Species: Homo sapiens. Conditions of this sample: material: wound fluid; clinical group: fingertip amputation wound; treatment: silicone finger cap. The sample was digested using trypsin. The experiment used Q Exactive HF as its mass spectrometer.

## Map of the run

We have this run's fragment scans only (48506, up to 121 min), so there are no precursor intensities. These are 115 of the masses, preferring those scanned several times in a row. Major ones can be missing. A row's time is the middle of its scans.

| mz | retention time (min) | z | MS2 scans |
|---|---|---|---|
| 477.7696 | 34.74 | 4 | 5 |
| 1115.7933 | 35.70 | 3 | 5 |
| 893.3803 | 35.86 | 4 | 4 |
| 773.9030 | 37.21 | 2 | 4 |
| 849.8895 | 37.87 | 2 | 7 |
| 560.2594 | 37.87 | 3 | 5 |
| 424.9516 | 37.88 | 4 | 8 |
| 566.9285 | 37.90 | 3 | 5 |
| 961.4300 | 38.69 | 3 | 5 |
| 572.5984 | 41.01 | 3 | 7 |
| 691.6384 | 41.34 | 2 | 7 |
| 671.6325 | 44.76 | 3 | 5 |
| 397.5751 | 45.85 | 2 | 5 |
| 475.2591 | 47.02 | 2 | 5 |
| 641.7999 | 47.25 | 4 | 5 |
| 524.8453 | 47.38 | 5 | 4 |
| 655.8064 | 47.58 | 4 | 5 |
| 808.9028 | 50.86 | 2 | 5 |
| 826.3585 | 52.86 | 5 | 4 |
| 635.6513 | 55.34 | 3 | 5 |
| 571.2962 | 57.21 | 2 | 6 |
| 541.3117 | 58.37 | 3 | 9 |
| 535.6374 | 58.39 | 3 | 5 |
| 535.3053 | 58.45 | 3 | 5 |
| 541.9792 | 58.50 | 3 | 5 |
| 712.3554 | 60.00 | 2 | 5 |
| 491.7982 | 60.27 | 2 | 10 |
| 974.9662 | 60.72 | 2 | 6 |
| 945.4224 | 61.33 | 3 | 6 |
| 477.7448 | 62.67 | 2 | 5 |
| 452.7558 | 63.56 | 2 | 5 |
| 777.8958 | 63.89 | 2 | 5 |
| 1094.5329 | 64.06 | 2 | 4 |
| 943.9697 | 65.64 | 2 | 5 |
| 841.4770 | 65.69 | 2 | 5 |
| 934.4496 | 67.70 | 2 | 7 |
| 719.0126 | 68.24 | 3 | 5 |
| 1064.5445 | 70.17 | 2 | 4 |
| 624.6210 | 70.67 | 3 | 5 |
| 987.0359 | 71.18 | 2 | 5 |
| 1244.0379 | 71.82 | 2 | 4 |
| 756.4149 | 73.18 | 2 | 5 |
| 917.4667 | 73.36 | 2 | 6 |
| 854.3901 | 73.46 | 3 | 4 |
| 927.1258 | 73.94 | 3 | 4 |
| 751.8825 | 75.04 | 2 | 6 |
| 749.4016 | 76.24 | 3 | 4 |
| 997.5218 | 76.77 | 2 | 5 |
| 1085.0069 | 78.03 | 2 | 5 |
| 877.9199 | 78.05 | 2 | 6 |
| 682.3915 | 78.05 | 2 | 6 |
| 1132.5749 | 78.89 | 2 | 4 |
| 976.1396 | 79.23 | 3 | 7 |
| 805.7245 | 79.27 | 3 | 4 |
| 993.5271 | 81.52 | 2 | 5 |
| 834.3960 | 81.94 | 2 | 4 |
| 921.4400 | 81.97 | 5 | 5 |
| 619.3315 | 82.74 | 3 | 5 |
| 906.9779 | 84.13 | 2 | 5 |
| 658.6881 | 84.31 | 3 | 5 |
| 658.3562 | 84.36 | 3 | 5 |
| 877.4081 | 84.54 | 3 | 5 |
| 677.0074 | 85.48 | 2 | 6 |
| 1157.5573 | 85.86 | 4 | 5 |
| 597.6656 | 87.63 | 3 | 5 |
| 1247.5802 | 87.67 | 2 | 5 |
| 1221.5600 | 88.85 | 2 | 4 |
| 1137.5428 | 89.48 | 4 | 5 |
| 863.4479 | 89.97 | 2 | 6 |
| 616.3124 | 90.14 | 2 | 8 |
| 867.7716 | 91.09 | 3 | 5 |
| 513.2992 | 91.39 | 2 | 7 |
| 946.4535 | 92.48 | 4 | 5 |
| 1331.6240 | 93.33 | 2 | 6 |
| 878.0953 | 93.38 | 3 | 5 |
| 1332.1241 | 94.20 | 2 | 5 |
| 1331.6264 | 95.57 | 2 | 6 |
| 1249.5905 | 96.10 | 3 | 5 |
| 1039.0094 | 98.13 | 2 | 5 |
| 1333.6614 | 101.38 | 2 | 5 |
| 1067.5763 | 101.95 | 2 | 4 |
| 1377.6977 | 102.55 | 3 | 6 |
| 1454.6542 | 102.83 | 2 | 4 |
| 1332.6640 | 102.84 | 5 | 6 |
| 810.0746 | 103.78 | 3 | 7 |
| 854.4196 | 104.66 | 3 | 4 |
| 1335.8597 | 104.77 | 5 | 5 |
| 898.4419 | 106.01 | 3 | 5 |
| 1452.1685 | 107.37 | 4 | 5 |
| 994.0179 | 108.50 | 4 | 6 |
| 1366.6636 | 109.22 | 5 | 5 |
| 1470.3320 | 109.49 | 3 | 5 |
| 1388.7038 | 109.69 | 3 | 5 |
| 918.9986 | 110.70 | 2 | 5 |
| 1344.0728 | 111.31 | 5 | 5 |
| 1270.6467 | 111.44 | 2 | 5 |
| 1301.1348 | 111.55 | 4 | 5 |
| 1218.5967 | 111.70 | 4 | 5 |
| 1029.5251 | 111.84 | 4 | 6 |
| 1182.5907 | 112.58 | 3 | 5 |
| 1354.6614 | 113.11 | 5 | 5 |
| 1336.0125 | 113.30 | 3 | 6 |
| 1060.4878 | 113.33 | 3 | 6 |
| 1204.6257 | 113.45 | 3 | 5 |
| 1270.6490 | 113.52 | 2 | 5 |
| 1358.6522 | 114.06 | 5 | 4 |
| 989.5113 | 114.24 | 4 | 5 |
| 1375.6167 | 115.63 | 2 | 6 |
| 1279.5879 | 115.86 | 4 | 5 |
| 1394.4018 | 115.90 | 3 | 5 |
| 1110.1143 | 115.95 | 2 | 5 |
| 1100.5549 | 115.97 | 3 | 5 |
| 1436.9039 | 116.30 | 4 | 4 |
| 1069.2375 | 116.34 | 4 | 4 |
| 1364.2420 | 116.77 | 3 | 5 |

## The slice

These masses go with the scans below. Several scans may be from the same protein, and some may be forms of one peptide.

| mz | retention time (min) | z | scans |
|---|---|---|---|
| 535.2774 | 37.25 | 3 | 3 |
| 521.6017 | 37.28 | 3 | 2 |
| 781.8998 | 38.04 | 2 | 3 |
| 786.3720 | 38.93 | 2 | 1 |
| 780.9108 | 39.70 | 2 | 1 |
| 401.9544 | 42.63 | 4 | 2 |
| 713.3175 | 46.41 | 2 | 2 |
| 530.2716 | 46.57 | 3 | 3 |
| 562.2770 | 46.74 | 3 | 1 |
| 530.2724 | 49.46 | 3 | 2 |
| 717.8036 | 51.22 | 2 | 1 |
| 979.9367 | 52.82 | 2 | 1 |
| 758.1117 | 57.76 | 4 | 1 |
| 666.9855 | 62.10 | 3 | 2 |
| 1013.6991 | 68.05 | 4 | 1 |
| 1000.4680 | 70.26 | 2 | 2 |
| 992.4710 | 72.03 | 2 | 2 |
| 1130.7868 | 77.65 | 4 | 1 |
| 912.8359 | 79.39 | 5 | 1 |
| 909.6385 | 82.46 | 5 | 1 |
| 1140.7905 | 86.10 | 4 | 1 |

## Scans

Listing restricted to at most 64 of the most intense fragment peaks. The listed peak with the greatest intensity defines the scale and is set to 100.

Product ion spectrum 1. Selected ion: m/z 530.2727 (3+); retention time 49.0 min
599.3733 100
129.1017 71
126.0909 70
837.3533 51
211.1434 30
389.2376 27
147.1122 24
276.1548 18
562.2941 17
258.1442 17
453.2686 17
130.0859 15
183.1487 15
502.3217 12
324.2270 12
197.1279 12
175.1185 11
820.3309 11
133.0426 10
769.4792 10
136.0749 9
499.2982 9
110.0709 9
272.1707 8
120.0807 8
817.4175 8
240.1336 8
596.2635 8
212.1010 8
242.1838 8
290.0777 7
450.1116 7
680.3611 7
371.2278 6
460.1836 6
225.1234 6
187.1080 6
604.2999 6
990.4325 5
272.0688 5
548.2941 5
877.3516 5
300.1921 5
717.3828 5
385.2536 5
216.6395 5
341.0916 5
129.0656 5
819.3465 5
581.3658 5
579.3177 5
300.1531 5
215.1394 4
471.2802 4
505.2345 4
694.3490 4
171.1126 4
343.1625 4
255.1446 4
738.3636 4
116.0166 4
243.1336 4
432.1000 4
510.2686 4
Fragment matches:
ion	m/z
K(ac)-NH3 immonium	126.0909
y(1)-H2O	129.1017
y(1)-NH3	130.0859
C(cam) immonium	133.0426
y(1)	147.1122
b(2)	242.1838
y(2)-H2O	258.1442
y(2)	276.1548
y(5)²⁺	300.1921
PLL internal	324.2270
b(3)	371.2278
y(3)	389.2376
EC[Carbamidomethyl]C[Carbamidomethyl]-H2O internal	432.1000
EC[Carbamidomethyl]C[Carbamidomethyl] internal	450.1116
PLLE internal	453.2686
C[Carbamidomethyl]EK[Acetyl] internal	460.1836
y(4)	502.3217
y(5)-H2O	581.3658
y(5)	599.3733
y(11)²⁺	738.3636
y(6)	769.4792
b(6)	820.3309
b(7)	990.4325
Best match: LKEC[Carbamidomethyl]C[Carbamidomethyl]EK[Acetyl]PLLEK
Est. probability: 90%
Other possibilities: none

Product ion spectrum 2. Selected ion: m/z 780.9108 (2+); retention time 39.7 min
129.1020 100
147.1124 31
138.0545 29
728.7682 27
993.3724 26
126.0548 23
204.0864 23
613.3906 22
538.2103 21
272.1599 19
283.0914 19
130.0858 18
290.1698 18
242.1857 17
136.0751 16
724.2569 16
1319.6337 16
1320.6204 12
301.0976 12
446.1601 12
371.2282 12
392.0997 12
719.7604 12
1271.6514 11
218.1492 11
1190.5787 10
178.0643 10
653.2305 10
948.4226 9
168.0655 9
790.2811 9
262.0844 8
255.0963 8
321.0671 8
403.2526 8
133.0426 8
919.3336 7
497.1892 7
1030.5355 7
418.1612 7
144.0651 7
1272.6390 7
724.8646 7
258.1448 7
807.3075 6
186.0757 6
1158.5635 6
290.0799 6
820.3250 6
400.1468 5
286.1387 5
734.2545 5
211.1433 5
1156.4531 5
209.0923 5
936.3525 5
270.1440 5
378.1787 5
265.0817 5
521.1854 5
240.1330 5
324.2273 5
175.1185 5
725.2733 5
Compared with scan 1, the neutral mass is about 27.99 Da lighter. Recurring here: that scan's b(2), b(3), b(6) and y(1).
Fragment matches:
ion	m/z
y(1)-H2O	129.1020
y(1)-NH3	130.0858
C(cam) immonium	133.0426
y(1)	147.1124
b(2)	242.1857
y(2)-H2O	272.1599
y(2)	290.1698
PLL internal	324.2273
b(3)	371.2282
y(3)	403.2526
y(5)	613.3906
b(6)	820.3250
b(7)	948.4226
b(9)	1158.5635
y(9)	1190.5787
b(10)	1271.6514
y(10)	1319.6337
Best match: LKEC[Carbamidomethyl]C[Carbamidomethyl]EKPLLE[Methyl]K
Est. probability: 90%
Other possibilities: none

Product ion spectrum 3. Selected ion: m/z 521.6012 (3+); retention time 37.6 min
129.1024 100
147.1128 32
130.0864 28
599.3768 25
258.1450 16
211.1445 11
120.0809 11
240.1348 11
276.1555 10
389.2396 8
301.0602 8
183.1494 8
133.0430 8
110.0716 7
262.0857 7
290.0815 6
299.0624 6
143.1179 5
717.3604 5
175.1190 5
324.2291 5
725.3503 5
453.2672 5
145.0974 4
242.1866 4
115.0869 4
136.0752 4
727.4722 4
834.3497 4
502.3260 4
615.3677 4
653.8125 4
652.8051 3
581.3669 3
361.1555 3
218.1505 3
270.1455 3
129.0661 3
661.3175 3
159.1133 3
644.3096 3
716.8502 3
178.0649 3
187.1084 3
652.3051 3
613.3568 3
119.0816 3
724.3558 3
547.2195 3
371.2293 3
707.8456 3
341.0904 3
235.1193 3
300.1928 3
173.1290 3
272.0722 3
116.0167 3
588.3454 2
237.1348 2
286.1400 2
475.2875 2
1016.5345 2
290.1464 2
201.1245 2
Fragment matches: -
Best match: unidentified

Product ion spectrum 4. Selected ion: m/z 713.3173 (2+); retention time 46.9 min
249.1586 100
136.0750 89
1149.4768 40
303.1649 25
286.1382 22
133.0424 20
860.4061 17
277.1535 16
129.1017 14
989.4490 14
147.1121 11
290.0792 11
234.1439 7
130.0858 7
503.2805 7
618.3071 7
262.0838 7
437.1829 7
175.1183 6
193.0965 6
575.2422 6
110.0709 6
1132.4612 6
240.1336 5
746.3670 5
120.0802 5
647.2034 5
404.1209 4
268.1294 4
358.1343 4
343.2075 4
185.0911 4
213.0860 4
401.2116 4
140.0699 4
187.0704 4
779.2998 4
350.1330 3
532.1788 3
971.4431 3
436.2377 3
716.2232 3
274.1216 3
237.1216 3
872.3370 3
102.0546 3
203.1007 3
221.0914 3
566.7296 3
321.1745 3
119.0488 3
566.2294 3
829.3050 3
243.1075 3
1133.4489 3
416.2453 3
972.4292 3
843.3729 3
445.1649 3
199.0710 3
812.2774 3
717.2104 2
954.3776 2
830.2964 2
Fragment matches:
ion	m/z
E immonium	102.0546
y(1)-H2O	129.1017
y(1)-NH3	130.0858
C(cam) immonium	133.0424
Y immonium	136.0750
y(1)	147.1121
y(2)	234.1439
NQ internal	243.1075
a(2)	249.1586
C[Carbamidomethyl]E-CO internal	262.0838
IC[Carbamidomethyl] internal	274.1216
b(2)	277.1535
y(3)-NH3	286.1382
C[Carbamidomethyl]E internal	290.0792
y(3)	303.1649
NQD internal	358.1343
C[Carbamidomethyl]EN internal	404.1209
y(4)	416.2453
b(3)	437.1829
NQDS internal	445.1649
y(5)	503.2805
C[Carbamidomethyl]ENQ internal	532.1788
b(4)	566.2294
y(10)-NH3²⁺	566.7296
y(10)²⁺	575.2422
y(6)	618.3071
y(7)	746.3670
y(8)-NH3	843.3729
y(8)	860.4061
y(9)-H2O	971.4431
y(9)-NH3	972.4292
y(9)	989.4490
y(10)-NH3	1132.4612
y(10)	1149.4768
Best match: YIC[Carbamidomethyl]ENQDSIS[Dehydrated]SK
Est. probability: 80%
Other possibilities: YIC[Carbamidomethyl]ENQDS[Dehydrated]ISSK, probability 5%

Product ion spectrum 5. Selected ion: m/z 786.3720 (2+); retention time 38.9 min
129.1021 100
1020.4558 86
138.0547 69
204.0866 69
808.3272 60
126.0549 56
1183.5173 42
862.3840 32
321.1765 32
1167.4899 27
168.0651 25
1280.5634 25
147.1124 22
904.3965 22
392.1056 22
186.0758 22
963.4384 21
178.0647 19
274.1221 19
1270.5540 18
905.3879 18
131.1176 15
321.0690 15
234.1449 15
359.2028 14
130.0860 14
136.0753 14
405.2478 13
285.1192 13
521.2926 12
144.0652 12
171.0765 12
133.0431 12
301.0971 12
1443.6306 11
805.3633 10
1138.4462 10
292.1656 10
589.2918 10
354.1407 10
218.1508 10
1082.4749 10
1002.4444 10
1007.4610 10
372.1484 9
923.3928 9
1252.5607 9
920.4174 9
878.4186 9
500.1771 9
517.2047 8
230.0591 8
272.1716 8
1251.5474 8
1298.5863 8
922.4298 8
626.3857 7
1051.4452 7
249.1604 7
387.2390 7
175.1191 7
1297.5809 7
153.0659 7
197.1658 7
Fragment matches:
ion	m/z
y(1)-H2O	129.1021
y(1)-NH3	130.0860
C(cam) immonium	133.0431
Y immonium	136.0753
y(1)	147.1124
y(2)	234.1449
b(2)	292.1656
y(3)	321.1765
b(3)-H2O	387.2390
b(3)	405.2478
y(5)	521.2926
y(8)	878.4186
y(9)	1007.4610
b(8)	1051.4452
y(10)	1167.4899
b(10)	1251.5474
b(10) isotope	1252.5607
y(11)	1280.5634
y(12)	1443.6306
Best match: KYIC[Carbamidomethyl]ENQDSISSK
Est. probability: 99%
Other possibilities: none

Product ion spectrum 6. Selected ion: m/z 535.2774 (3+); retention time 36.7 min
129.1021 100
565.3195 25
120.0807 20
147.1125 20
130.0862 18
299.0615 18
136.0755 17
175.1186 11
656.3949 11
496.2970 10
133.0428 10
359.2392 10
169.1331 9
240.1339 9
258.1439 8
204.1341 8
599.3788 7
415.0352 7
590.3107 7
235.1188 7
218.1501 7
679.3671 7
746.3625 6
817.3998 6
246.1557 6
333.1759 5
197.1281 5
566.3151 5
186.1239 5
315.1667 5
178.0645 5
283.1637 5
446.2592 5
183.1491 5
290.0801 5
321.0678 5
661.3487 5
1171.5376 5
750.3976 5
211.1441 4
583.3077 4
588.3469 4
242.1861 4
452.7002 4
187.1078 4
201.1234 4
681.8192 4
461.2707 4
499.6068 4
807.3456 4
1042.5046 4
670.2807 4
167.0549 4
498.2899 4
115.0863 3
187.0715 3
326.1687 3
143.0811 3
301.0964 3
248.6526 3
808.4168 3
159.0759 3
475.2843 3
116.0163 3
Fragment matches:
ion	m/z
y(1)-H2O	129.1021
y(1)-NH3	130.0862
C(cam) immonium	133.0428
y(1)	147.1125
b(2)	242.1861
y(2)-H2O	315.1667
y(2)	333.1759
y(3)	446.2592
y(5)	656.3949
y(10)²⁺	681.8192
Best match: LKEC[Carbamidomethyl]C[Carbamidomethyl]EKPLLE[Carbamidomethyl]K
Est. probability: 40%
Other possibilities: none

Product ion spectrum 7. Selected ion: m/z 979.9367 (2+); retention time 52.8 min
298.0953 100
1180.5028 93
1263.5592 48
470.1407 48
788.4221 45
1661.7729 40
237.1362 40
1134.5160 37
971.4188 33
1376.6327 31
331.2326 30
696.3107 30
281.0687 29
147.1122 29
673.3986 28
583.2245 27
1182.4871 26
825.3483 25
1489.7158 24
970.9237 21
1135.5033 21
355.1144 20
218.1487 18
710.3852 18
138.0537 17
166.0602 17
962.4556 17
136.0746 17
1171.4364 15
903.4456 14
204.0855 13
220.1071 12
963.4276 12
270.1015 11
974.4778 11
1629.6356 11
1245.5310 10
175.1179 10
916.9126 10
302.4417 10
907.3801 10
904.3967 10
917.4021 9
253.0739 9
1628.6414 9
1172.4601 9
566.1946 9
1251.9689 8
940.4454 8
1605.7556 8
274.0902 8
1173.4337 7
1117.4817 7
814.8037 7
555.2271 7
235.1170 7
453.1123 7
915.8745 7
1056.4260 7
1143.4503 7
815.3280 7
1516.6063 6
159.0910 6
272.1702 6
Fragment matches:
ion	m/z
y(1)	147.1122
y(2)	218.1487
a(2)	270.1015
b(2)	298.0953
y(3)	331.2326
b(3)	355.1144
b(4)	470.1407
b(5)	583.2245
y(6)	673.3986
b(6)	696.3107
y(7)	788.4221
b(7)	825.3483
y(8)	903.4456
parent-H2O²⁺	970.9237
parent-NH3²⁺	971.4188
y(9)	974.4778
b(9)	1056.4260
y(10)-NH3	1117.4817
y(10)	1134.5160
a(10)	1143.4503
b(10)	1171.4364
y(11)-H2O	1245.5310
y(11)	1263.5592
y(12)	1376.6327
y(13)	1489.7158
b(14)	1628.6414
b(14) isotope	1629.6356
y(15)	1661.7729
Best match: C[Carbamidomethyl]HGDLLEC[Carbamidomethyl]ADDRADLAK
Est. probability: 99%
Other possibilities: none

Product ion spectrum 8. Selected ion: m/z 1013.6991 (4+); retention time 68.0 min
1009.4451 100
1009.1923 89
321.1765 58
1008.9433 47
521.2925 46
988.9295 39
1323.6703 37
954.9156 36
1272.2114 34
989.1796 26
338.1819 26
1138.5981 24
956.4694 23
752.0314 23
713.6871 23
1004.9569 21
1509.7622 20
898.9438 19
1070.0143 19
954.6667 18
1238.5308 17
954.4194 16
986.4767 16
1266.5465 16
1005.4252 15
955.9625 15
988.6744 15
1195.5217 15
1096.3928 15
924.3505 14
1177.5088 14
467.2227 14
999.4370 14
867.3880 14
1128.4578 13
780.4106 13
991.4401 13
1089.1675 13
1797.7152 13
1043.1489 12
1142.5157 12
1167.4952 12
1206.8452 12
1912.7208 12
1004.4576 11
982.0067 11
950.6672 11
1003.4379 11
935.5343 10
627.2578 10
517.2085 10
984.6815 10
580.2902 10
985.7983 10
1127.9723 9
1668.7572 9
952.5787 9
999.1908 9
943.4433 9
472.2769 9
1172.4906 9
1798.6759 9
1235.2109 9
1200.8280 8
Fragment matches:
ion	m/z
y(3)	321.1765
b(3)	338.1819
b(4)	467.2227
IC[Carbamidomethyl]EN internal	517.2085
y(5)	521.2925
b(5)	627.2578
b(7)	924.3505
y(32)⁴⁺	954.6667
y(32)⁴⁺ isotope	954.9156
y(33)⁴⁺	988.9295
y(33)⁴⁺ isotope	989.1796
parent-H2O⁴⁺	1009.1923
parent-NH3⁴⁺	1009.4451
y(28)³⁺	1089.1675
b(9)	1096.3928
y(29)³⁺	1142.5157
y(10)	1167.4952
b(30)³⁺	1206.8452
b(15)	1797.7152
b(16)	1912.7208
Best match: VHTEC[Carbamidomethyl]C[Carbamidomethyl]HGDLLEC[Carbamidomethyl]ADDRADLAK[Trimethyl]YIC[Carbamidomethyl]ENQDSISSK
Est. probability: 35%
Other possibilities: none

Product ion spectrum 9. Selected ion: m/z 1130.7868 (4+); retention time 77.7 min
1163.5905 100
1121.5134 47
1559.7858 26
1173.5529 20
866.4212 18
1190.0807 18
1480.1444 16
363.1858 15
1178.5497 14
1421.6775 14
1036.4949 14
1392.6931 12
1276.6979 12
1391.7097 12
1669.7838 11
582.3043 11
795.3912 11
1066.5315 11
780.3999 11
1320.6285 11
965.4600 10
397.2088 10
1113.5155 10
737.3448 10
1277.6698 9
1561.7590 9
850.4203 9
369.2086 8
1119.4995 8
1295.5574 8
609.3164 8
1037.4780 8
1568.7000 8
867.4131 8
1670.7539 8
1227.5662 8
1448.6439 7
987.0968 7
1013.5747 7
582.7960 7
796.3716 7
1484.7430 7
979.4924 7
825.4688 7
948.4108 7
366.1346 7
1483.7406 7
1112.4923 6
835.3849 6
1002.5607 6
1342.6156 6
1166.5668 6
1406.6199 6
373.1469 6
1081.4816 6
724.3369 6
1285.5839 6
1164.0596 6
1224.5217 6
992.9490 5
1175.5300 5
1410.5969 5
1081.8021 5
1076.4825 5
Fragment matches:
ion	m/z
y(3)	363.1858
PSLA internal	369.2086
PADL internal	397.2088
y(11)²⁺	582.3043
y(5)	609.3164
y(6)	724.3369
y(15)²⁺	780.3999
y(7)	795.3912
y(8)	866.4212
b(7)	948.4108
y(9)	979.4924
b(24)³⁺	987.0968
y(10)	1066.5315
b(27)³⁺	1081.4816
b(18)²⁺	1113.5155
y(11)	1163.5905
b(20)²⁺	1227.5662
y(12)	1276.6979
y(13)	1391.7097
b(23)²⁺	1406.6199
b(24)²⁺	1480.1444
y(15)	1559.7858
b(28)-NH3²⁺	1669.7838
Best match: LKEC[Carbamidomethyl]C[Carbamidomethyl]EKPLLEKSHC[Carbamidomethyl]IAEVENDEM[Oxidation]PADLPSLAADFVESK as its M+2 isotope
Est. probability: 60%
Other possibilities: LKEC[Carbamidomethyl]C[Carbamidomethyl]EKPLLEKSHC[Carbamidomethyl]IAEVEN[Deamidated]DEM[Oxidation]PADLPSLAADFVESK as its M+1 isotope, probability 10%; LKEC[Carbamidomethyl]C[Carbamidomethyl]EKPLLEKSH[Oxidation]C[Carbamidomethyl]IAEVENDEMPADLPSLAADFVESK as its M+2 isotope, probability 10%; LKEC[Carbamidomethyl]C[Carbamidomethyl]EKP[Oxidation]LLEKSHC[Carbamidomethyl]IAEVENDEMPADLPSLAADFVESK as its M+2 isotope, probability 5%

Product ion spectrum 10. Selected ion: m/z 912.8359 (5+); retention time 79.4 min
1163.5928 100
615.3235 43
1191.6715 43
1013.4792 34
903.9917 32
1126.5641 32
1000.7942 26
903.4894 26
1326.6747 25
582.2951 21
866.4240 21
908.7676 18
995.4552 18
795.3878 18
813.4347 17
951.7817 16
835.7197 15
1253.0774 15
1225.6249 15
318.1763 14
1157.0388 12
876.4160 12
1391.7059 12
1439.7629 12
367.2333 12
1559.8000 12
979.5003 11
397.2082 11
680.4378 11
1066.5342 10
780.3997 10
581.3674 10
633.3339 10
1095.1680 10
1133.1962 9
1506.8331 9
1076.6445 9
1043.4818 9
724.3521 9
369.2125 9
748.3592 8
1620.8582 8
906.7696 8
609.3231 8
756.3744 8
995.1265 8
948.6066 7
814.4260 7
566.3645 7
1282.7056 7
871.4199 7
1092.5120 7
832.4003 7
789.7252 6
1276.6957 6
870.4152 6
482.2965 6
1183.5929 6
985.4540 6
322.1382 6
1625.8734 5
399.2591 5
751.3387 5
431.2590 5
Fragment matches:
ion	m/z
PSLA internal	369.2125
PADL internal	397.2082
PLLEK internal	581.3674
y(11)²⁺	582.2951
y(5)	609.3231
y(6)	724.3521
y(15)²⁺	780.3997
b(19)³⁺	789.7252
y(7)	795.3878
y(8)	866.4240
y(9)	979.5003
y(10)	1066.5342
b(28)³⁺	1133.1962
y(11)	1163.5928
b(9)-NH3	1183.5929
y(13)	1391.7059
y(15)	1559.8000
Best match: LK[Trimethyl]EC[Carbamidomethyl]C[Carbamidomethyl]EKPLLEKSHC[Carbamidomethyl]IAEVENDEM[Oxidation]PADLPSLAADFVESK
Est. probability: 10%
Other possibilities: LKEC[Carbamidomethyl]C[Carbamidomethyl]EK[Trimethyl]PLLEKSHC[Carbamidomethyl]IAEVENDEM[Oxidation]PADLPSLAADFVESK, probability 10%; LKEC[Carbamidomethyl]C[Carbamidomethyl]EKPLLEK[Trimethyl]SHC[Carbamidomethyl]IAEVENDEM[Oxidation]PADLPSLAADFVESK, probability 10%

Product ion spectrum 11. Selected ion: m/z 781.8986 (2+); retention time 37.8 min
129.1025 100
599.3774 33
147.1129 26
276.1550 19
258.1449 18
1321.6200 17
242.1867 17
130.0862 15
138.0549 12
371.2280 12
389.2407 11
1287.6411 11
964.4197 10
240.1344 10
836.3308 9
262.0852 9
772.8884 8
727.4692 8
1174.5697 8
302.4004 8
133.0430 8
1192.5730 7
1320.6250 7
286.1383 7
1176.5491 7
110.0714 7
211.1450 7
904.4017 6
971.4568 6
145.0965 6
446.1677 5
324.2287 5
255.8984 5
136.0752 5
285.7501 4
Fragment matches: -
Best match: unidentified

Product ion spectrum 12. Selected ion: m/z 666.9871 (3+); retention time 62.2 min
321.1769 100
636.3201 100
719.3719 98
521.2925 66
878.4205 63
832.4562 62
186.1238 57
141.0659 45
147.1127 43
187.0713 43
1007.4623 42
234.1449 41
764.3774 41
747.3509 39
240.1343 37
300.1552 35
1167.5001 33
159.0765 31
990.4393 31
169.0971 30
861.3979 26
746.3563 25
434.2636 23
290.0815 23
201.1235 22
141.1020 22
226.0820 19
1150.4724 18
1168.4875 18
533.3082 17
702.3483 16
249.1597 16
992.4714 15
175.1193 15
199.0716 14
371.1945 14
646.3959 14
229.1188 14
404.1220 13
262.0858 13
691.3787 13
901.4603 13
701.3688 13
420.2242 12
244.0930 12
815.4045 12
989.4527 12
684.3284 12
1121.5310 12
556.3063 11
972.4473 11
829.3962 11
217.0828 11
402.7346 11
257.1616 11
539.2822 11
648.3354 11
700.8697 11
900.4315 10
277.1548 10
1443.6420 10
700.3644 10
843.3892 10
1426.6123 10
Compared with scan 5, the neutral mass is about 427.21 Da heavier. Shared peaks include that scan's y(1), y(2), y(3), y(5), y(8), y(9), y(10) and y(12). Moved by the same mass: that scan's b(2) to 719.3719 (b(6) here), b(3) to 832.4562 (b(7) here).
Fragment matches:
ion	m/z
y(1)	147.1127
a(2)	159.0765
b(2)	187.0713
SI internal	201.1235
EN-H2O internal	226.0820
DL internal	229.1188
y(2)	234.1449
EN internal	244.0930
YI-CO internal	249.1597
AK[Carbamidomethyl] internal	257.1616
C[Carbamidomethyl]E-CO internal	262.0858
YI internal	277.1548
C[Carbamidomethyl]E internal	290.0815
b(3)	300.1552
y(3)	321.1769
b(4)	371.1945
C[Carbamidomethyl]EN internal	404.1220
AK[Carbamidomethyl]Y internal	420.2242
y(4)	434.2636
y(5)	521.2925
LAK[Carbamidomethyl]Y internal	533.3082
b(5)-NH3	539.2822
b(5)	556.3063
y(6)	636.3201
a(6)	691.3787
b(6)-NH3	702.3483
b(6)	719.3719
y(7)-NH3	747.3509
y(7)	764.3774
b(7)	832.4562
y(8)-NH3	861.3979
y(8)	878.4205
y(9)-H2O	989.4527
y(9)-NH3	990.4393
y(9)	1007.4623
b(9)	1121.5310
y(10)-NH3	1150.4724
y(10)	1167.5001
y(12)-NH3	1426.6123
y(12)	1443.6420
Best match: ADLAK[Carbamidomethyl]YIC[Carbamidomethyl]ENQDSISSK
Est. probability: 90%
Other possibilities: none

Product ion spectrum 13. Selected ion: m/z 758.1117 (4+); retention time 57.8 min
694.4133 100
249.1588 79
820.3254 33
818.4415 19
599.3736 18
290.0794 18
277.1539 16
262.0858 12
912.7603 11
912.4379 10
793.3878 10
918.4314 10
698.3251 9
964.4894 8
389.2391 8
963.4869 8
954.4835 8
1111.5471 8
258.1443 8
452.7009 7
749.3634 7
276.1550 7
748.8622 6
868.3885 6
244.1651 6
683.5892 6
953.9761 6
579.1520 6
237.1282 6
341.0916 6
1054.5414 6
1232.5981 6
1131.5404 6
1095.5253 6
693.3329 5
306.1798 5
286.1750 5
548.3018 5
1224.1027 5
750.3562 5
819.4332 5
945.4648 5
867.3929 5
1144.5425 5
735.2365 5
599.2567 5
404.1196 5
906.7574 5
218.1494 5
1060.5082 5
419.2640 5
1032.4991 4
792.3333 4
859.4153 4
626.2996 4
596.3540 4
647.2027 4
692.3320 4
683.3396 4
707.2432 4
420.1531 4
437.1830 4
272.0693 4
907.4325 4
Fragment matches:
ion	m/z
a(2)	249.1588
y(2)-H2O	258.1443
y(2)	276.1550
b(2)	277.1539
y(3)	389.2391
C[Carbamidomethyl]EN internal	404.1196
b(3)	437.1830
EC[Carbamidomethyl]C[Carbamidomethyl]E internal	579.1520
y(5)	599.3736
y(22)³⁺	918.4314
y(15)-NH3²⁺	945.4648
y(15)²⁺	953.9761
y(15)²⁺ isotope	954.4835
y(18)²⁺	1111.5471
y(20)-NH3²⁺	1224.1027
y(20)²⁺	1232.5981
Best match: YIC[Carbamidomethyl]ENQDSISSKLKEC[Carbamidomethyl]C[Carbamidomethyl]EK[Carboxymethyl]PLLEK
Est. probability: 15%
Other possibilities: YIC[Carbamidomethyl]ENQDSISSK[Carboxymethyl]LKEC[Carbamidomethyl]C[Carbamidomethyl]EKPLLEK, probability 10%; YIC[Carbamidomethyl]ENQDSISSKLK[Carboxymethyl]EC[Carbamidomethyl]C[Carbamidomethyl]EKPLLEK, probability 10%

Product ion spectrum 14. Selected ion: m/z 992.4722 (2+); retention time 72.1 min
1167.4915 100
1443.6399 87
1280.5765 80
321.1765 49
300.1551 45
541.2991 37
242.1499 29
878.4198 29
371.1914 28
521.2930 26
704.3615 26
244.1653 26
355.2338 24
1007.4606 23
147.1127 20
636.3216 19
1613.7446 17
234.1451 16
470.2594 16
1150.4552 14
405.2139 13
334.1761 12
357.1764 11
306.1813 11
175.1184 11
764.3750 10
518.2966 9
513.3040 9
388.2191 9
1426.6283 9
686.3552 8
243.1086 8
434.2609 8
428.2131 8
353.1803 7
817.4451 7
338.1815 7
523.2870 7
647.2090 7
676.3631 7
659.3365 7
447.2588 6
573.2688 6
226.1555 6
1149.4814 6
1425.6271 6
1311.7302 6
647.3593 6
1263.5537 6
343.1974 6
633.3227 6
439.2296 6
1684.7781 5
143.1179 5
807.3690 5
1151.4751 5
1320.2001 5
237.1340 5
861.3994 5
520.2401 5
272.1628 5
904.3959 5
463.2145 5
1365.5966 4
Compared with scan 12, this peptide measures about 15.01 Da lighter. Recurring here: scan 12's y(4), y(5), y(6), y(7), y(8), y(9), y(10) and y(12). Moved by the same mass: scan 12's b(5) to 541.2991, b(6) to 704.3615, b(7) to 817.4451.
Fragment matches:
ion	m/z
K(ac) immonium	143.1179
y(1)	147.1127
y(2)	234.1451
AK[Acetyl] internal	242.1499
NQ internal	243.1086
a(3)	272.1628
b(3)	300.1551
K[Acetyl]Y-CO internal	306.1813
y(3)	321.1765
K[Acetyl]Y internal	334.1761
a(4)	343.1974
b(4)-H2O	353.1803
LAK[Acetyl] internal	355.2338
b(4)	371.1914
AK[Acetyl]Y internal	405.2139
y(4)	434.2609
K[Acetyl]YI internal	447.2588
DLAK[Acetyl] internal	470.2594
a(5)	513.3040
LAK[Acetyl]Y internal	518.2966
y(5)	521.2930
b(5)-H2O	523.2870
b(5)	541.2991
y(6)	636.3216
a(6)	676.3631
b(6)-H2O	686.3552
b(6)	704.3615
y(7)	764.3750
y(13)²⁺	807.3690
b(7)	817.4451
y(8)-NH3	861.3994
y(8)	878.4198
y(9)	1007.4606
y(10)-H2O	1149.4814
y(10)	1167.4915
y(11)-NH3	1263.5537
y(11)	1280.5765
y(12)-H2O	1425.6271
y(12)-H2O isotope	1426.6283
y(12)	1443.6399
y(13)	1613.7446
y(14)	1684.7781
Best match: ADLAK[Acetyl]YIC[Carbamidomethyl]ENQDSISSK
Est. probability: 90%
Other possibilities: none

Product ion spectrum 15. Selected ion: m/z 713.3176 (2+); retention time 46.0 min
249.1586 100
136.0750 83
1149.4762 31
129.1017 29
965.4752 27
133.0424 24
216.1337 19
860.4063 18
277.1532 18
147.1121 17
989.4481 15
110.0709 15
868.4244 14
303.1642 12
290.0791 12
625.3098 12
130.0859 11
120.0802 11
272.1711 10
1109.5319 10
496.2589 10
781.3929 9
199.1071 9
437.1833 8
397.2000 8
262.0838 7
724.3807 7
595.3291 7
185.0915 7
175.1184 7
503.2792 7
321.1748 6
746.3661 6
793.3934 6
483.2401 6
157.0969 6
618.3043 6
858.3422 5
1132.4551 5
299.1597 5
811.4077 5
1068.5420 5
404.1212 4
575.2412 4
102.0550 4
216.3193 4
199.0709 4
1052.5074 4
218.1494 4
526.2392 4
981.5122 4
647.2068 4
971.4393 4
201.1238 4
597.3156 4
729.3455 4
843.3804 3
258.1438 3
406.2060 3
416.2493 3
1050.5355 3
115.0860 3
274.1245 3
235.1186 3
Fragment matches:
ion	m/z
E immonium	102.0550
y(1)-H2O	129.1017
y(1)-NH3	130.0859
C(cam) immonium	133.0424
Y immonium	136.0750
y(1)	147.1121
y(2)-NH3	199.1071
SI internal	201.1238
y(2)	216.1337
a(2)	249.1586
C[Carbamidomethyl]E-CO internal	262.0838
b(2)	277.1532
C[Carbamidomethyl]E internal	290.0791
y(3)	303.1642
C[Carbamidomethyl]EN internal	404.1212
y(4)	416.2493
b(3)	437.1833
y(5)	503.2792
y(10)²⁺	575.2412
y(6)	618.3043
y(7)-NH3	729.3455
y(7)	746.3661
y(8)-NH3	843.3804
y(8)	860.4063
y(9)-H2O	971.4393
y(9)	989.4481
y(10)-NH3	1132.4551
y(10)	1149.4762
Best match: YIC[Carbamidomethyl]ENQDSISS[Dehydrated]K
Est. probability: 80%
Other possibilities: YIC[Carbamidomethyl]ENQDSIS[Dehydrated]SK, probability 5%

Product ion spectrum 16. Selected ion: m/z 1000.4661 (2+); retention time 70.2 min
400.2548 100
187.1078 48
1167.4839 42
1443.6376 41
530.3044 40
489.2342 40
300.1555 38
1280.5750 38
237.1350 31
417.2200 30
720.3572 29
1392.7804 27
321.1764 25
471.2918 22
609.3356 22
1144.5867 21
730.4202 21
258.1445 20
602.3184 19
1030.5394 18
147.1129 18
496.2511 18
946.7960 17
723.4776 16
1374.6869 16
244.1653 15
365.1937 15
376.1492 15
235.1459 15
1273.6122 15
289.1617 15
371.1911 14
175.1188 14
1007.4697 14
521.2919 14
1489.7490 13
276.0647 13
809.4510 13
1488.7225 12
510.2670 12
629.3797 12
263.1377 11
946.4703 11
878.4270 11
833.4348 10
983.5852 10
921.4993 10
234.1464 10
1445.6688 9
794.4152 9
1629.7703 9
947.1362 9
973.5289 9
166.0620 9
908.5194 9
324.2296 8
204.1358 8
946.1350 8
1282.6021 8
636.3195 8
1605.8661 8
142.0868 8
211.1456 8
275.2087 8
Against scan 12, the neutral mass is about 0.98 Da heavier. Recurring here: that scan's y(2), y(3), y(5), y(6), y(8), y(9), y(10) and y(12). Shifted by that mass: scan 12's b(6) to 720.3572, b(7) to 833.4348.
Fragment matches:
ion	m/z
y(1)	147.1129
y(2)	234.1464
b(3)	300.1555
y(3)	321.1764
b(4)	371.1911
y(5)	521.2919
y(6)	636.3195
b(6)	720.3572
b(7)	833.4348
y(8)	878.4270
y(9)	1007.4697
y(10)	1167.4839
y(11)	1280.5750
y(12)	1443.6376
Best match: ADLAK[Carboxymethyl]YIC[Carbamidomethyl]ENQDSISSK
Est. probability: 75%
Other possibilities: none

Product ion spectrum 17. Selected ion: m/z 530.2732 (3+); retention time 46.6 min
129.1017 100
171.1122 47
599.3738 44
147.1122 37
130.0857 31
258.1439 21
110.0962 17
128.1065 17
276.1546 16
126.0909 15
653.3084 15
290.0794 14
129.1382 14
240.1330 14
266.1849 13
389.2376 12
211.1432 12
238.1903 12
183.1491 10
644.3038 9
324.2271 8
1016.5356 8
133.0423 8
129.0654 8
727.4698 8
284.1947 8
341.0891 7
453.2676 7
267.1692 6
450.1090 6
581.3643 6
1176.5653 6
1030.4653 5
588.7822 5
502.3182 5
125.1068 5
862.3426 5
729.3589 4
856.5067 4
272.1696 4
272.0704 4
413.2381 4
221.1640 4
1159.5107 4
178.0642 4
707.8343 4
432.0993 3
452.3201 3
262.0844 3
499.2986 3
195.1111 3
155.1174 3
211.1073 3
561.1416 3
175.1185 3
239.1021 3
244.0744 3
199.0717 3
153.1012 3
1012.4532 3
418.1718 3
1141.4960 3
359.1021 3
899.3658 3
The same precursor as scan 1, but 2 min earlier. A modification may sit on another residue here, which would move the fragments between the two sites. The peaks in common include that scan's y(1), y(2), y(3), y(4) and y(5).
Fragment matches:
ion	m/z
a(1)	128.1065
y(1)-H2O	129.1017
y(1)-NH3	130.0857
C(cam) immonium	133.0423
y(1)	147.1122
PL-CO internal	183.1491
PL internal	211.1432
y(2)-H2O	258.1439
EC[Carbamidomethyl]-CO internal	262.0844
b(2)-H2O	266.1849
b(2)-NH3	267.1692
EC[Carbamidomethyl]-H2O internal	272.0704
y(2)	276.1546
b(2)	284.1947
EC[Carbamidomethyl] internal	290.0794
PLL internal	324.2271
y(3)	389.2376
b(3)	413.2381
KEC[Carbamidomethyl] internal	418.1718
EC[Carbamidomethyl]C[Carbamidomethyl]-H2O internal	432.0993
EC[Carbamidomethyl]C[Carbamidomethyl] internal	450.1090
KPLL internal	452.3201
PLLE internal	453.2676
y(4)	502.3182
y(5)-H2O	581.3643
y(9)²⁺	588.7822
y(5)	599.3738
y(10)-H2O²⁺	644.3038
y(10)²⁺	653.3084
y(6)	727.4698
y(7)	856.5067
b(6)	862.3426
y(8)	1016.5356
y(9)	1176.5653
Best match: [Acetyl]-LKEC[Carbamidomethyl]C[Carbamidomethyl]EKPLLEK
Est. probability: 80%
Other possibilities: LK[Acetyl]EC[Carbamidomethyl]C[Carbamidomethyl]EKPLLEK, probability 5%

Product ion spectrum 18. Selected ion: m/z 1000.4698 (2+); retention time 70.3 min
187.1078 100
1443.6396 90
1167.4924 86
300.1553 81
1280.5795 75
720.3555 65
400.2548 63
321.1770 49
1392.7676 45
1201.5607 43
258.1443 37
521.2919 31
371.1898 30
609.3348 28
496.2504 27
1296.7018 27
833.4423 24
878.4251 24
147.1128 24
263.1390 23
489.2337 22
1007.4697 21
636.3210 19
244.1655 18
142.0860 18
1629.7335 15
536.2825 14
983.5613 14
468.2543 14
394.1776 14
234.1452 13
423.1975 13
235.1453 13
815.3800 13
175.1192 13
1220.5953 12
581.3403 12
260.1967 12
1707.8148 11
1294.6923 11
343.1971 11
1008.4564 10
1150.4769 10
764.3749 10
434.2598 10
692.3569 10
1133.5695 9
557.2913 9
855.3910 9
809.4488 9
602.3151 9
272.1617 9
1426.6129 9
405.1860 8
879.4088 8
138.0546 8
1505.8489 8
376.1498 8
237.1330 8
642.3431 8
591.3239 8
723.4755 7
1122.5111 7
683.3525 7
Relative to scan 12, the neutral mass is about 0.99 Da heavier. Shared peaks include scan 12's y(4), y(5), y(6), y(7), y(8), y(9), y(10) and y(12). Moved by the same mass: that scan's b(5) to 557.2913, b(6) to 720.3555, b(7) to 833.4423, b(9) to 1122.5111.
Fragment matches:
ion	m/z
y(1)	147.1128
y(2)	234.1452
AK[Carboxymethyl] internal	258.1443
a(3)	272.1617
b(3)	300.1553
y(3)	321.1770
a(4)	343.1971
b(4)	371.1898
y(4)	434.2598
y(5)	521.2919
b(5)	557.2913
y(6)	636.3210
a(6)	692.3569
b(6)	720.3555
y(7)	764.3749
y(13)²⁺	815.3800
b(7)	833.4423
y(8)	878.4251
y(9)	1007.4697
b(9)	1122.5111
y(10)-NH3	1150.4769
y(10)	1167.4924
y(11)	1280.5795
y(12)-NH3	1426.6129
y(12)	1443.6396
y(13)	1629.7335
Best match: ADLAK[Carboxymethyl]YIC[Carbamidomethyl]ENQDSISSK
Est. probability: 75%
Other possibilities: none

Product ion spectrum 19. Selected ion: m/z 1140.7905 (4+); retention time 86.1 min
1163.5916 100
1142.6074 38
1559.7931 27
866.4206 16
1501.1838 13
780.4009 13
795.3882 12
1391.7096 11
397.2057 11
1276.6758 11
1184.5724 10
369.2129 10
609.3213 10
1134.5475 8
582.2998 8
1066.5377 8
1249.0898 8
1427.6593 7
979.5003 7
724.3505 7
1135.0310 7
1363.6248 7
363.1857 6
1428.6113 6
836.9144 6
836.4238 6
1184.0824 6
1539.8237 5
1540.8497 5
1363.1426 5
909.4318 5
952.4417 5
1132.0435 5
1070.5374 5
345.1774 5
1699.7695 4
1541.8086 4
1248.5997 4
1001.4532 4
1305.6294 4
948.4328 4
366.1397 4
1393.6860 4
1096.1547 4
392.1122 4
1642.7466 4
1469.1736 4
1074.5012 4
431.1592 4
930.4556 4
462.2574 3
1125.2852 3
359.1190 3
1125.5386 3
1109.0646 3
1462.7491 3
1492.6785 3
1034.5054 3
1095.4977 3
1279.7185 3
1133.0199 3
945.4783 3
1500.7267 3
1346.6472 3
Fragment matches:
ion	m/z
y(3)-H2O	345.1774
END internal	359.1190
y(3)	363.1857
PSLA internal	369.2129
DEM[Oxidation] internal	392.1122
PADL internal	397.2057
M[Oxidation]PAD internal	431.1592
y(4)	462.2574
y(11)²⁺	582.2998
y(5)	609.3213
y(6)	724.3505
y(15)²⁺	780.4009
y(7)	795.3882
y(8)	866.4206
y(17)-H2O²⁺	909.4318
b(7)	948.4328
y(9)	979.5003
b(16)²⁺	1034.5054
y(10)	1066.5377
b(27)³⁺	1095.4977
b(18)-H2O²⁺	1125.5386
b(18)²⁺	1134.5475
y(11)	1163.5916
b(19)²⁺	1184.0824
b(20)²⁺	1248.5997
y(12)	1276.6758
b(21)²⁺	1305.6294
b(22)²⁺	1363.1426
y(13)	1391.7096
b(23)²⁺	1427.6593
y(14)	1462.7491
b(24)-NH3²⁺	1492.6785
b(24)²⁺	1501.1838
y(15)-H2O	1541.8086
y(15)	1559.7931
b(27)²⁺	1642.7466
Best match: LKEC[Carbamidomethyl]C[Carbamidomethyl]EKPLLEK[Acetyl]SHC[Carbamidomethyl]IAEVENDEM[Oxidation]PADLPSLAADFVESK
Est. probability: 65%
Other possibilities: LK[Acetyl]EC[Carbamidomethyl]C[Carbamidomethyl]EKPLLEKSHC[Carbamidomethyl]IAEVENDEM[Oxidation]PADLPSLAADFVESK, probability 5%

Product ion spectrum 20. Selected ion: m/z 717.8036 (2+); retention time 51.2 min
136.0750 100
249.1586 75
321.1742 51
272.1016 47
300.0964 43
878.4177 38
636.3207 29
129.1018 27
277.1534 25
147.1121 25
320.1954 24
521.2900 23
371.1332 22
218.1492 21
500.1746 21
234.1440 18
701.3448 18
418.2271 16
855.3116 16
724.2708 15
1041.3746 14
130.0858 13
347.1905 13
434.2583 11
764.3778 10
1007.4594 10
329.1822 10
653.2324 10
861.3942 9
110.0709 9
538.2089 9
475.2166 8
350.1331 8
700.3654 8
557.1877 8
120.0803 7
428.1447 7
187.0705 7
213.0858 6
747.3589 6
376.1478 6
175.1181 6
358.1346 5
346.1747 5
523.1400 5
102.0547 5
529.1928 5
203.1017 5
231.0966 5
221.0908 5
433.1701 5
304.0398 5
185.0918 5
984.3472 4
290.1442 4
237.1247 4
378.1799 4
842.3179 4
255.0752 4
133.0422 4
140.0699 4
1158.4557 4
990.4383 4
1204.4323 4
Against scan 5, this peptide measures about 137.14 Da lighter. Recurring here: that scan's y(1), y(2), y(3), y(5), y(8) and y(9).
Fragment matches:
ion	m/z
E immonium	102.0547
y(1)-H2O	129.1018
y(1)-NH3	130.0858
Y immonium	136.0750
y(1)	147.1121
y(2)	234.1440
a(2)	249.1586
b(2)	277.1534
y(3)	321.1742
NQD internal	358.1346
b(3)	428.1447
y(4)	434.2583
y(5)	521.2900
C[Trioxidation]ENQ internal	523.1400
a(4)	529.1928
b(4)	557.1877
y(6)	636.3207
y(7)	764.3778
y(8)-NH3	861.3942
y(8)	878.4177
y(9)-NH3	990.4383
y(9)	1007.4594
y(10)	1158.4557
Best match: YIC[Trioxidation]ENQDSISSK
Est. probability: 90%
Other possibilities: none

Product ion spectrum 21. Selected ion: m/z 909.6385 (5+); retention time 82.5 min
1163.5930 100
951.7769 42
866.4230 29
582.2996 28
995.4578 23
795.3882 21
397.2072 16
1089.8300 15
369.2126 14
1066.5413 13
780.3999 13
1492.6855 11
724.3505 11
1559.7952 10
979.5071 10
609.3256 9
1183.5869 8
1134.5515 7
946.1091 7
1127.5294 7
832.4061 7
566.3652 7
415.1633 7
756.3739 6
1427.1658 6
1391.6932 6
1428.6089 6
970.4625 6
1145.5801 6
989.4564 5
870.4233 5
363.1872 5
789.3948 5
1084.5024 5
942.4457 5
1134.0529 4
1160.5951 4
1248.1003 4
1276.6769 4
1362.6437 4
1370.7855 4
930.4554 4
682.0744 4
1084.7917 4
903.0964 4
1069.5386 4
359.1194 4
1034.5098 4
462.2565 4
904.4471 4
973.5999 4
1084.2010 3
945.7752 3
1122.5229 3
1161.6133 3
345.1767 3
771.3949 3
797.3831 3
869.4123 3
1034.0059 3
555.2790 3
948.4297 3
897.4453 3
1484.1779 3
Fragment matches:
ion	m/z
y(3)-H2O	345.1767
END internal	359.1194
y(3)	363.1872
PSLA internal	369.2126
PADL internal	397.2072
MPAD internal	415.1633
y(4)	462.2565
PSLAAD internal	555.2790
y(11)²⁺	582.2996
y(5)	609.3256
y(6)	724.3505
y(15)-H2O²⁺	771.3949
y(15)²⁺	780.3999
y(7)	795.3882
y(8)	866.4230
b(7)	948.4297
y(9)	979.5071
y(10)	1066.5413
b(18)²⁺	1134.5515
y(11)-H2O	1145.5801
y(11)	1163.5930
y(12)	1276.6769
y(13)	1391.6932
b(24)-H2O²⁺	1484.1779
y(15)	1559.7952
Best match: LKEC[Carbamidomethyl]C[Carbamidomethyl]EKPLLEK[Trimethyl]SHC[Carbamidomethyl]IAEVENDEMPADLPSLAADFVESK
Est. probability: 20%
Other possibilities: LK[Trimethyl]EC[Carbamidomethyl]C[Carbamidomethyl]EKPLLEKSHC[Carbamidomethyl]IAEVENDEMPADLPSLAADFVESK, probability 5%; LKEC[Carbamidomethyl]C[Carbamidomethyl]EK[Trimethyl]PLLEKSHC[Carbamidomethyl]IAEVENDEMPADLPSLAADFVESK, probability 5%

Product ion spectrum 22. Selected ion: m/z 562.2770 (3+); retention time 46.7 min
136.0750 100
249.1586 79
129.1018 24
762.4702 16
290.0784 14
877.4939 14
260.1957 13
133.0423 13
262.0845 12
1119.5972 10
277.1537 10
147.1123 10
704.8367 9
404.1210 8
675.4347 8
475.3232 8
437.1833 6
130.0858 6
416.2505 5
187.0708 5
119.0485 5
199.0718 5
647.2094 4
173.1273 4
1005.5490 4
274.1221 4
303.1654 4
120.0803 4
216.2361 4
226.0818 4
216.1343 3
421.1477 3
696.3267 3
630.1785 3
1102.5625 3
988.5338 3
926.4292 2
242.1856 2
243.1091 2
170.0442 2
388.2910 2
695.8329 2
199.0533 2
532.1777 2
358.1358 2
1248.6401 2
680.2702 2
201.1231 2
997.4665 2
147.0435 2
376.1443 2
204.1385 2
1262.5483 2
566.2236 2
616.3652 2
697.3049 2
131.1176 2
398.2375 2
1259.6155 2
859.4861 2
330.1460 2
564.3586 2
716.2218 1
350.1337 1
Fragment matches:
ion	m/z
y(1)-H2O	129.1018
y(1)-NH3	130.0858
C(cam) immonium	133.0423
Y immonium	136.0750
y(1)	147.1123
SI-CO internal	173.1273
SI internal	201.1231
SK internal	216.1343
y(2)-H2O	242.1856
NQ internal	243.1091
a(2)	249.1586
y(2)	260.1957
C[Carbamidomethyl]E-CO internal	262.0845
IC[Carbamidomethyl] internal	274.1221
b(2)	277.1537
C[Carbamidomethyl]E internal	290.0784
SSK internal	303.1654
NQD internal	358.1358
y(3)	388.2910
C[Carbamidomethyl]EN internal	404.1210
ISSK internal	416.2505
b(3)	437.1833
y(4)	475.3232
C[Carbamidomethyl]ENQ internal	532.1777
b(4)	566.2236
y(6)	675.4347
b(5)	680.2702
y(12)-H2O²⁺	695.8329
y(12)-NH3²⁺	696.3267
y(12)²⁺	704.8367
y(7)	762.4702
y(8)-H2O	859.4861
y(8)	877.4939
y(9)-NH3	988.5338
y(9)	1005.5490
y(10)-NH3	1102.5625
y(10)	1119.5972
y(11)	1248.6401
Best match: YIC[Carbamidomethyl]ENQDSISSKLK
Est. probability: 99%
Other possibilities: none

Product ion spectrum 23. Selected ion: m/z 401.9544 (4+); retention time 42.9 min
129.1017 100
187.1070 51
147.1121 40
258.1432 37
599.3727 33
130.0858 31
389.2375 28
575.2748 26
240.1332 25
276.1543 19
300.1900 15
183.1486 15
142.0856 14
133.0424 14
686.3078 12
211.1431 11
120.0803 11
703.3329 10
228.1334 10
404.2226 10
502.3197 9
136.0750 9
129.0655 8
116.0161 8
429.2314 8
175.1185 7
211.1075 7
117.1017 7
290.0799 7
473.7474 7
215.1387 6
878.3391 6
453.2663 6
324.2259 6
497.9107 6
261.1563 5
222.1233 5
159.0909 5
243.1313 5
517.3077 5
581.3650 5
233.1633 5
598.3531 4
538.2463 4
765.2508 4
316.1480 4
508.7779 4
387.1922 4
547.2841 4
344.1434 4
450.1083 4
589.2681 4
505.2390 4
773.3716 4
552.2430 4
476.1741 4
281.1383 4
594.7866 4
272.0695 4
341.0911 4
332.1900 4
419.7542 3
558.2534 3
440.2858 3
Against scan 1, this peptide measures about 15.99 Da heavier. Recurring here: scan 1's y(1), y(2), y(3), y(4) and y(5).
Fragment matches:
ion	m/z
y(1)-H2O	129.1017
y(1)-NH3	130.0858
C(cam) immonium	133.0424
b(2)-NH3²⁺	142.0856
y(1)	147.1121
y(2)-H2O	258.1432
y(2)	276.1543
b(2)	300.1900
PLL internal	324.2259
y(3)	389.2375
y(7)-H2O²⁺	419.7542
b(3)	429.2314
EC[Carbamidomethyl]C[Carbamidomethyl] internal	450.1083
PLLE internal	453.2663
y(11)³⁺	497.9107
y(4)	502.3197
y(8)²⁺	508.7779
b(8)²⁺	552.2430
y(5)-H2O	581.3650
b(4)	589.2681
y(5)	599.3727
b(6)	878.3391
Best match: LK[Carboxymethyl]EC[Carbamidomethyl]C[Carbamidomethyl]EKPLLEK
Est. probability: 70%
Other possibilities: none

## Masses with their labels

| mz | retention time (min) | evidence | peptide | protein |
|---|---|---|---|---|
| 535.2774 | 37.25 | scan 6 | LKEC[Carbamidomethyl]C[Carbamidomethyl]EKPLLE[Carbamidomethyl]K (only a guess) | ALB, if the peptide is right |
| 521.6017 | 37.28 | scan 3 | not assigned | - |
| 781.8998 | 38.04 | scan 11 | not assigned | - |
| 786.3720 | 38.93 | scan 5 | KYIC[Carbamidomethyl]ENQDSISSK | ALB |
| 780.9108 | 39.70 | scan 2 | LKEC[Carbamidomethyl]C[Carbamidomethyl]EKPLLE[Methyl]K | ALB |
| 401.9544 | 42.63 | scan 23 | LK[Carboxymethyl]EC[Carbamidomethyl]C[Carbamidomethyl]EKPLLEK (uncertain) | ALB, if the peptide is right |
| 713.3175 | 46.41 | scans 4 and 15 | YIC[Carbamidomethyl]ENQDSISS[Dehydrated]K (site uncertain) | ALB |
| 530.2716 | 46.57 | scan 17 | [Acetyl]-LKEC[Carbamidomethyl]C[Carbamidomethyl]EKPLLEK (site uncertain) | ALB |
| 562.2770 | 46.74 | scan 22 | YIC[Carbamidomethyl]ENQDSISSKLK | ALB |
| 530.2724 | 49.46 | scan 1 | LKEC[Carbamidomethyl]C[Carbamidomethyl]EK[Acetyl]PLLEK | ALB |
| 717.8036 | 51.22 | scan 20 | YIC[Trioxidation]ENQDSISSK | ALB |
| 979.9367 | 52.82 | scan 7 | C[Carbamidomethyl]HGDLLEC[Carbamidomethyl]ADDRADLAK | ALB |
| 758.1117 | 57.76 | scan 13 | YIC[Carbamidomethyl]ENQDSISSKLKEC[Carbamidomethyl]C[Carbamidomethyl]EK[Carboxymethyl]PLLEK (only a guess) | ALB, if the peptide is right |
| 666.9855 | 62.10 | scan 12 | ADLAK[Carbamidomethyl]YIC[Carbamidomethyl]ENQDSISSK | ALB |
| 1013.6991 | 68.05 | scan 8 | VHTEC[Carbamidomethyl]C[Carbamidomethyl]HGDLLEC[Carbamidomethyl]ADDRADLAK[Trimethyl]YIC[Carbamidomethyl]ENQDSISSK (only a guess) | ALB, if the peptide is right |
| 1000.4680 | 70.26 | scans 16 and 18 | ADLAK[Carboxymethyl]YIC[Carbamidomethyl]ENQDSISSK (uncertain) | ALB, if the peptide is right |
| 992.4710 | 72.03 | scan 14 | ADLAK[Acetyl]YIC[Carbamidomethyl]ENQDSISSK | ALB |
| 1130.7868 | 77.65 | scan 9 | LKEC[Carbamidomethyl]C[Carbamidomethyl]EKPLLEKSHC[Carbamidomethyl]IAEVENDEM[Oxidation]PADLPSLAADFVESK as its M+2 isotope (modification uncertain) | ALB |
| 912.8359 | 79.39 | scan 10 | LK[Trimethyl]EC[Carbamidomethyl]C[Carbamidomethyl]EKPLLEKSHC[Carbamidomethyl]IAEVENDEM[Oxidation]PADLPSLAADFVESK (only a guess) | ALB, if the peptide is right |
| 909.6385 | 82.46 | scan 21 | LKEC[Carbamidomethyl]C[Carbamidomethyl]EKPLLEK[Trimethyl]SHC[Carbamidomethyl]IAEVENDEMPADLPSLAADFVESK (only a guess) | ALB, if the peptide is right |
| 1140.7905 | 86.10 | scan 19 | LKEC[Carbamidomethyl]C[Carbamidomethyl]EKPLLEK[Acetyl]SHC[Carbamidomethyl]IAEVENDEM[Oxidation]PADLPSLAADFVESK (uncertain) | ALB, if the peptide is right |

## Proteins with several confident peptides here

- Scans 1, 2, 4, 5, 7, 9, 12, 14, 15, 17, 20 and 22: 7 peptides of Albumin (ALB, P02768). These scans cover residues 270-337 of its 609 residues. Scans 6, 8, 10, 13, 16, 18, 19, 21 and 23 may belong here too.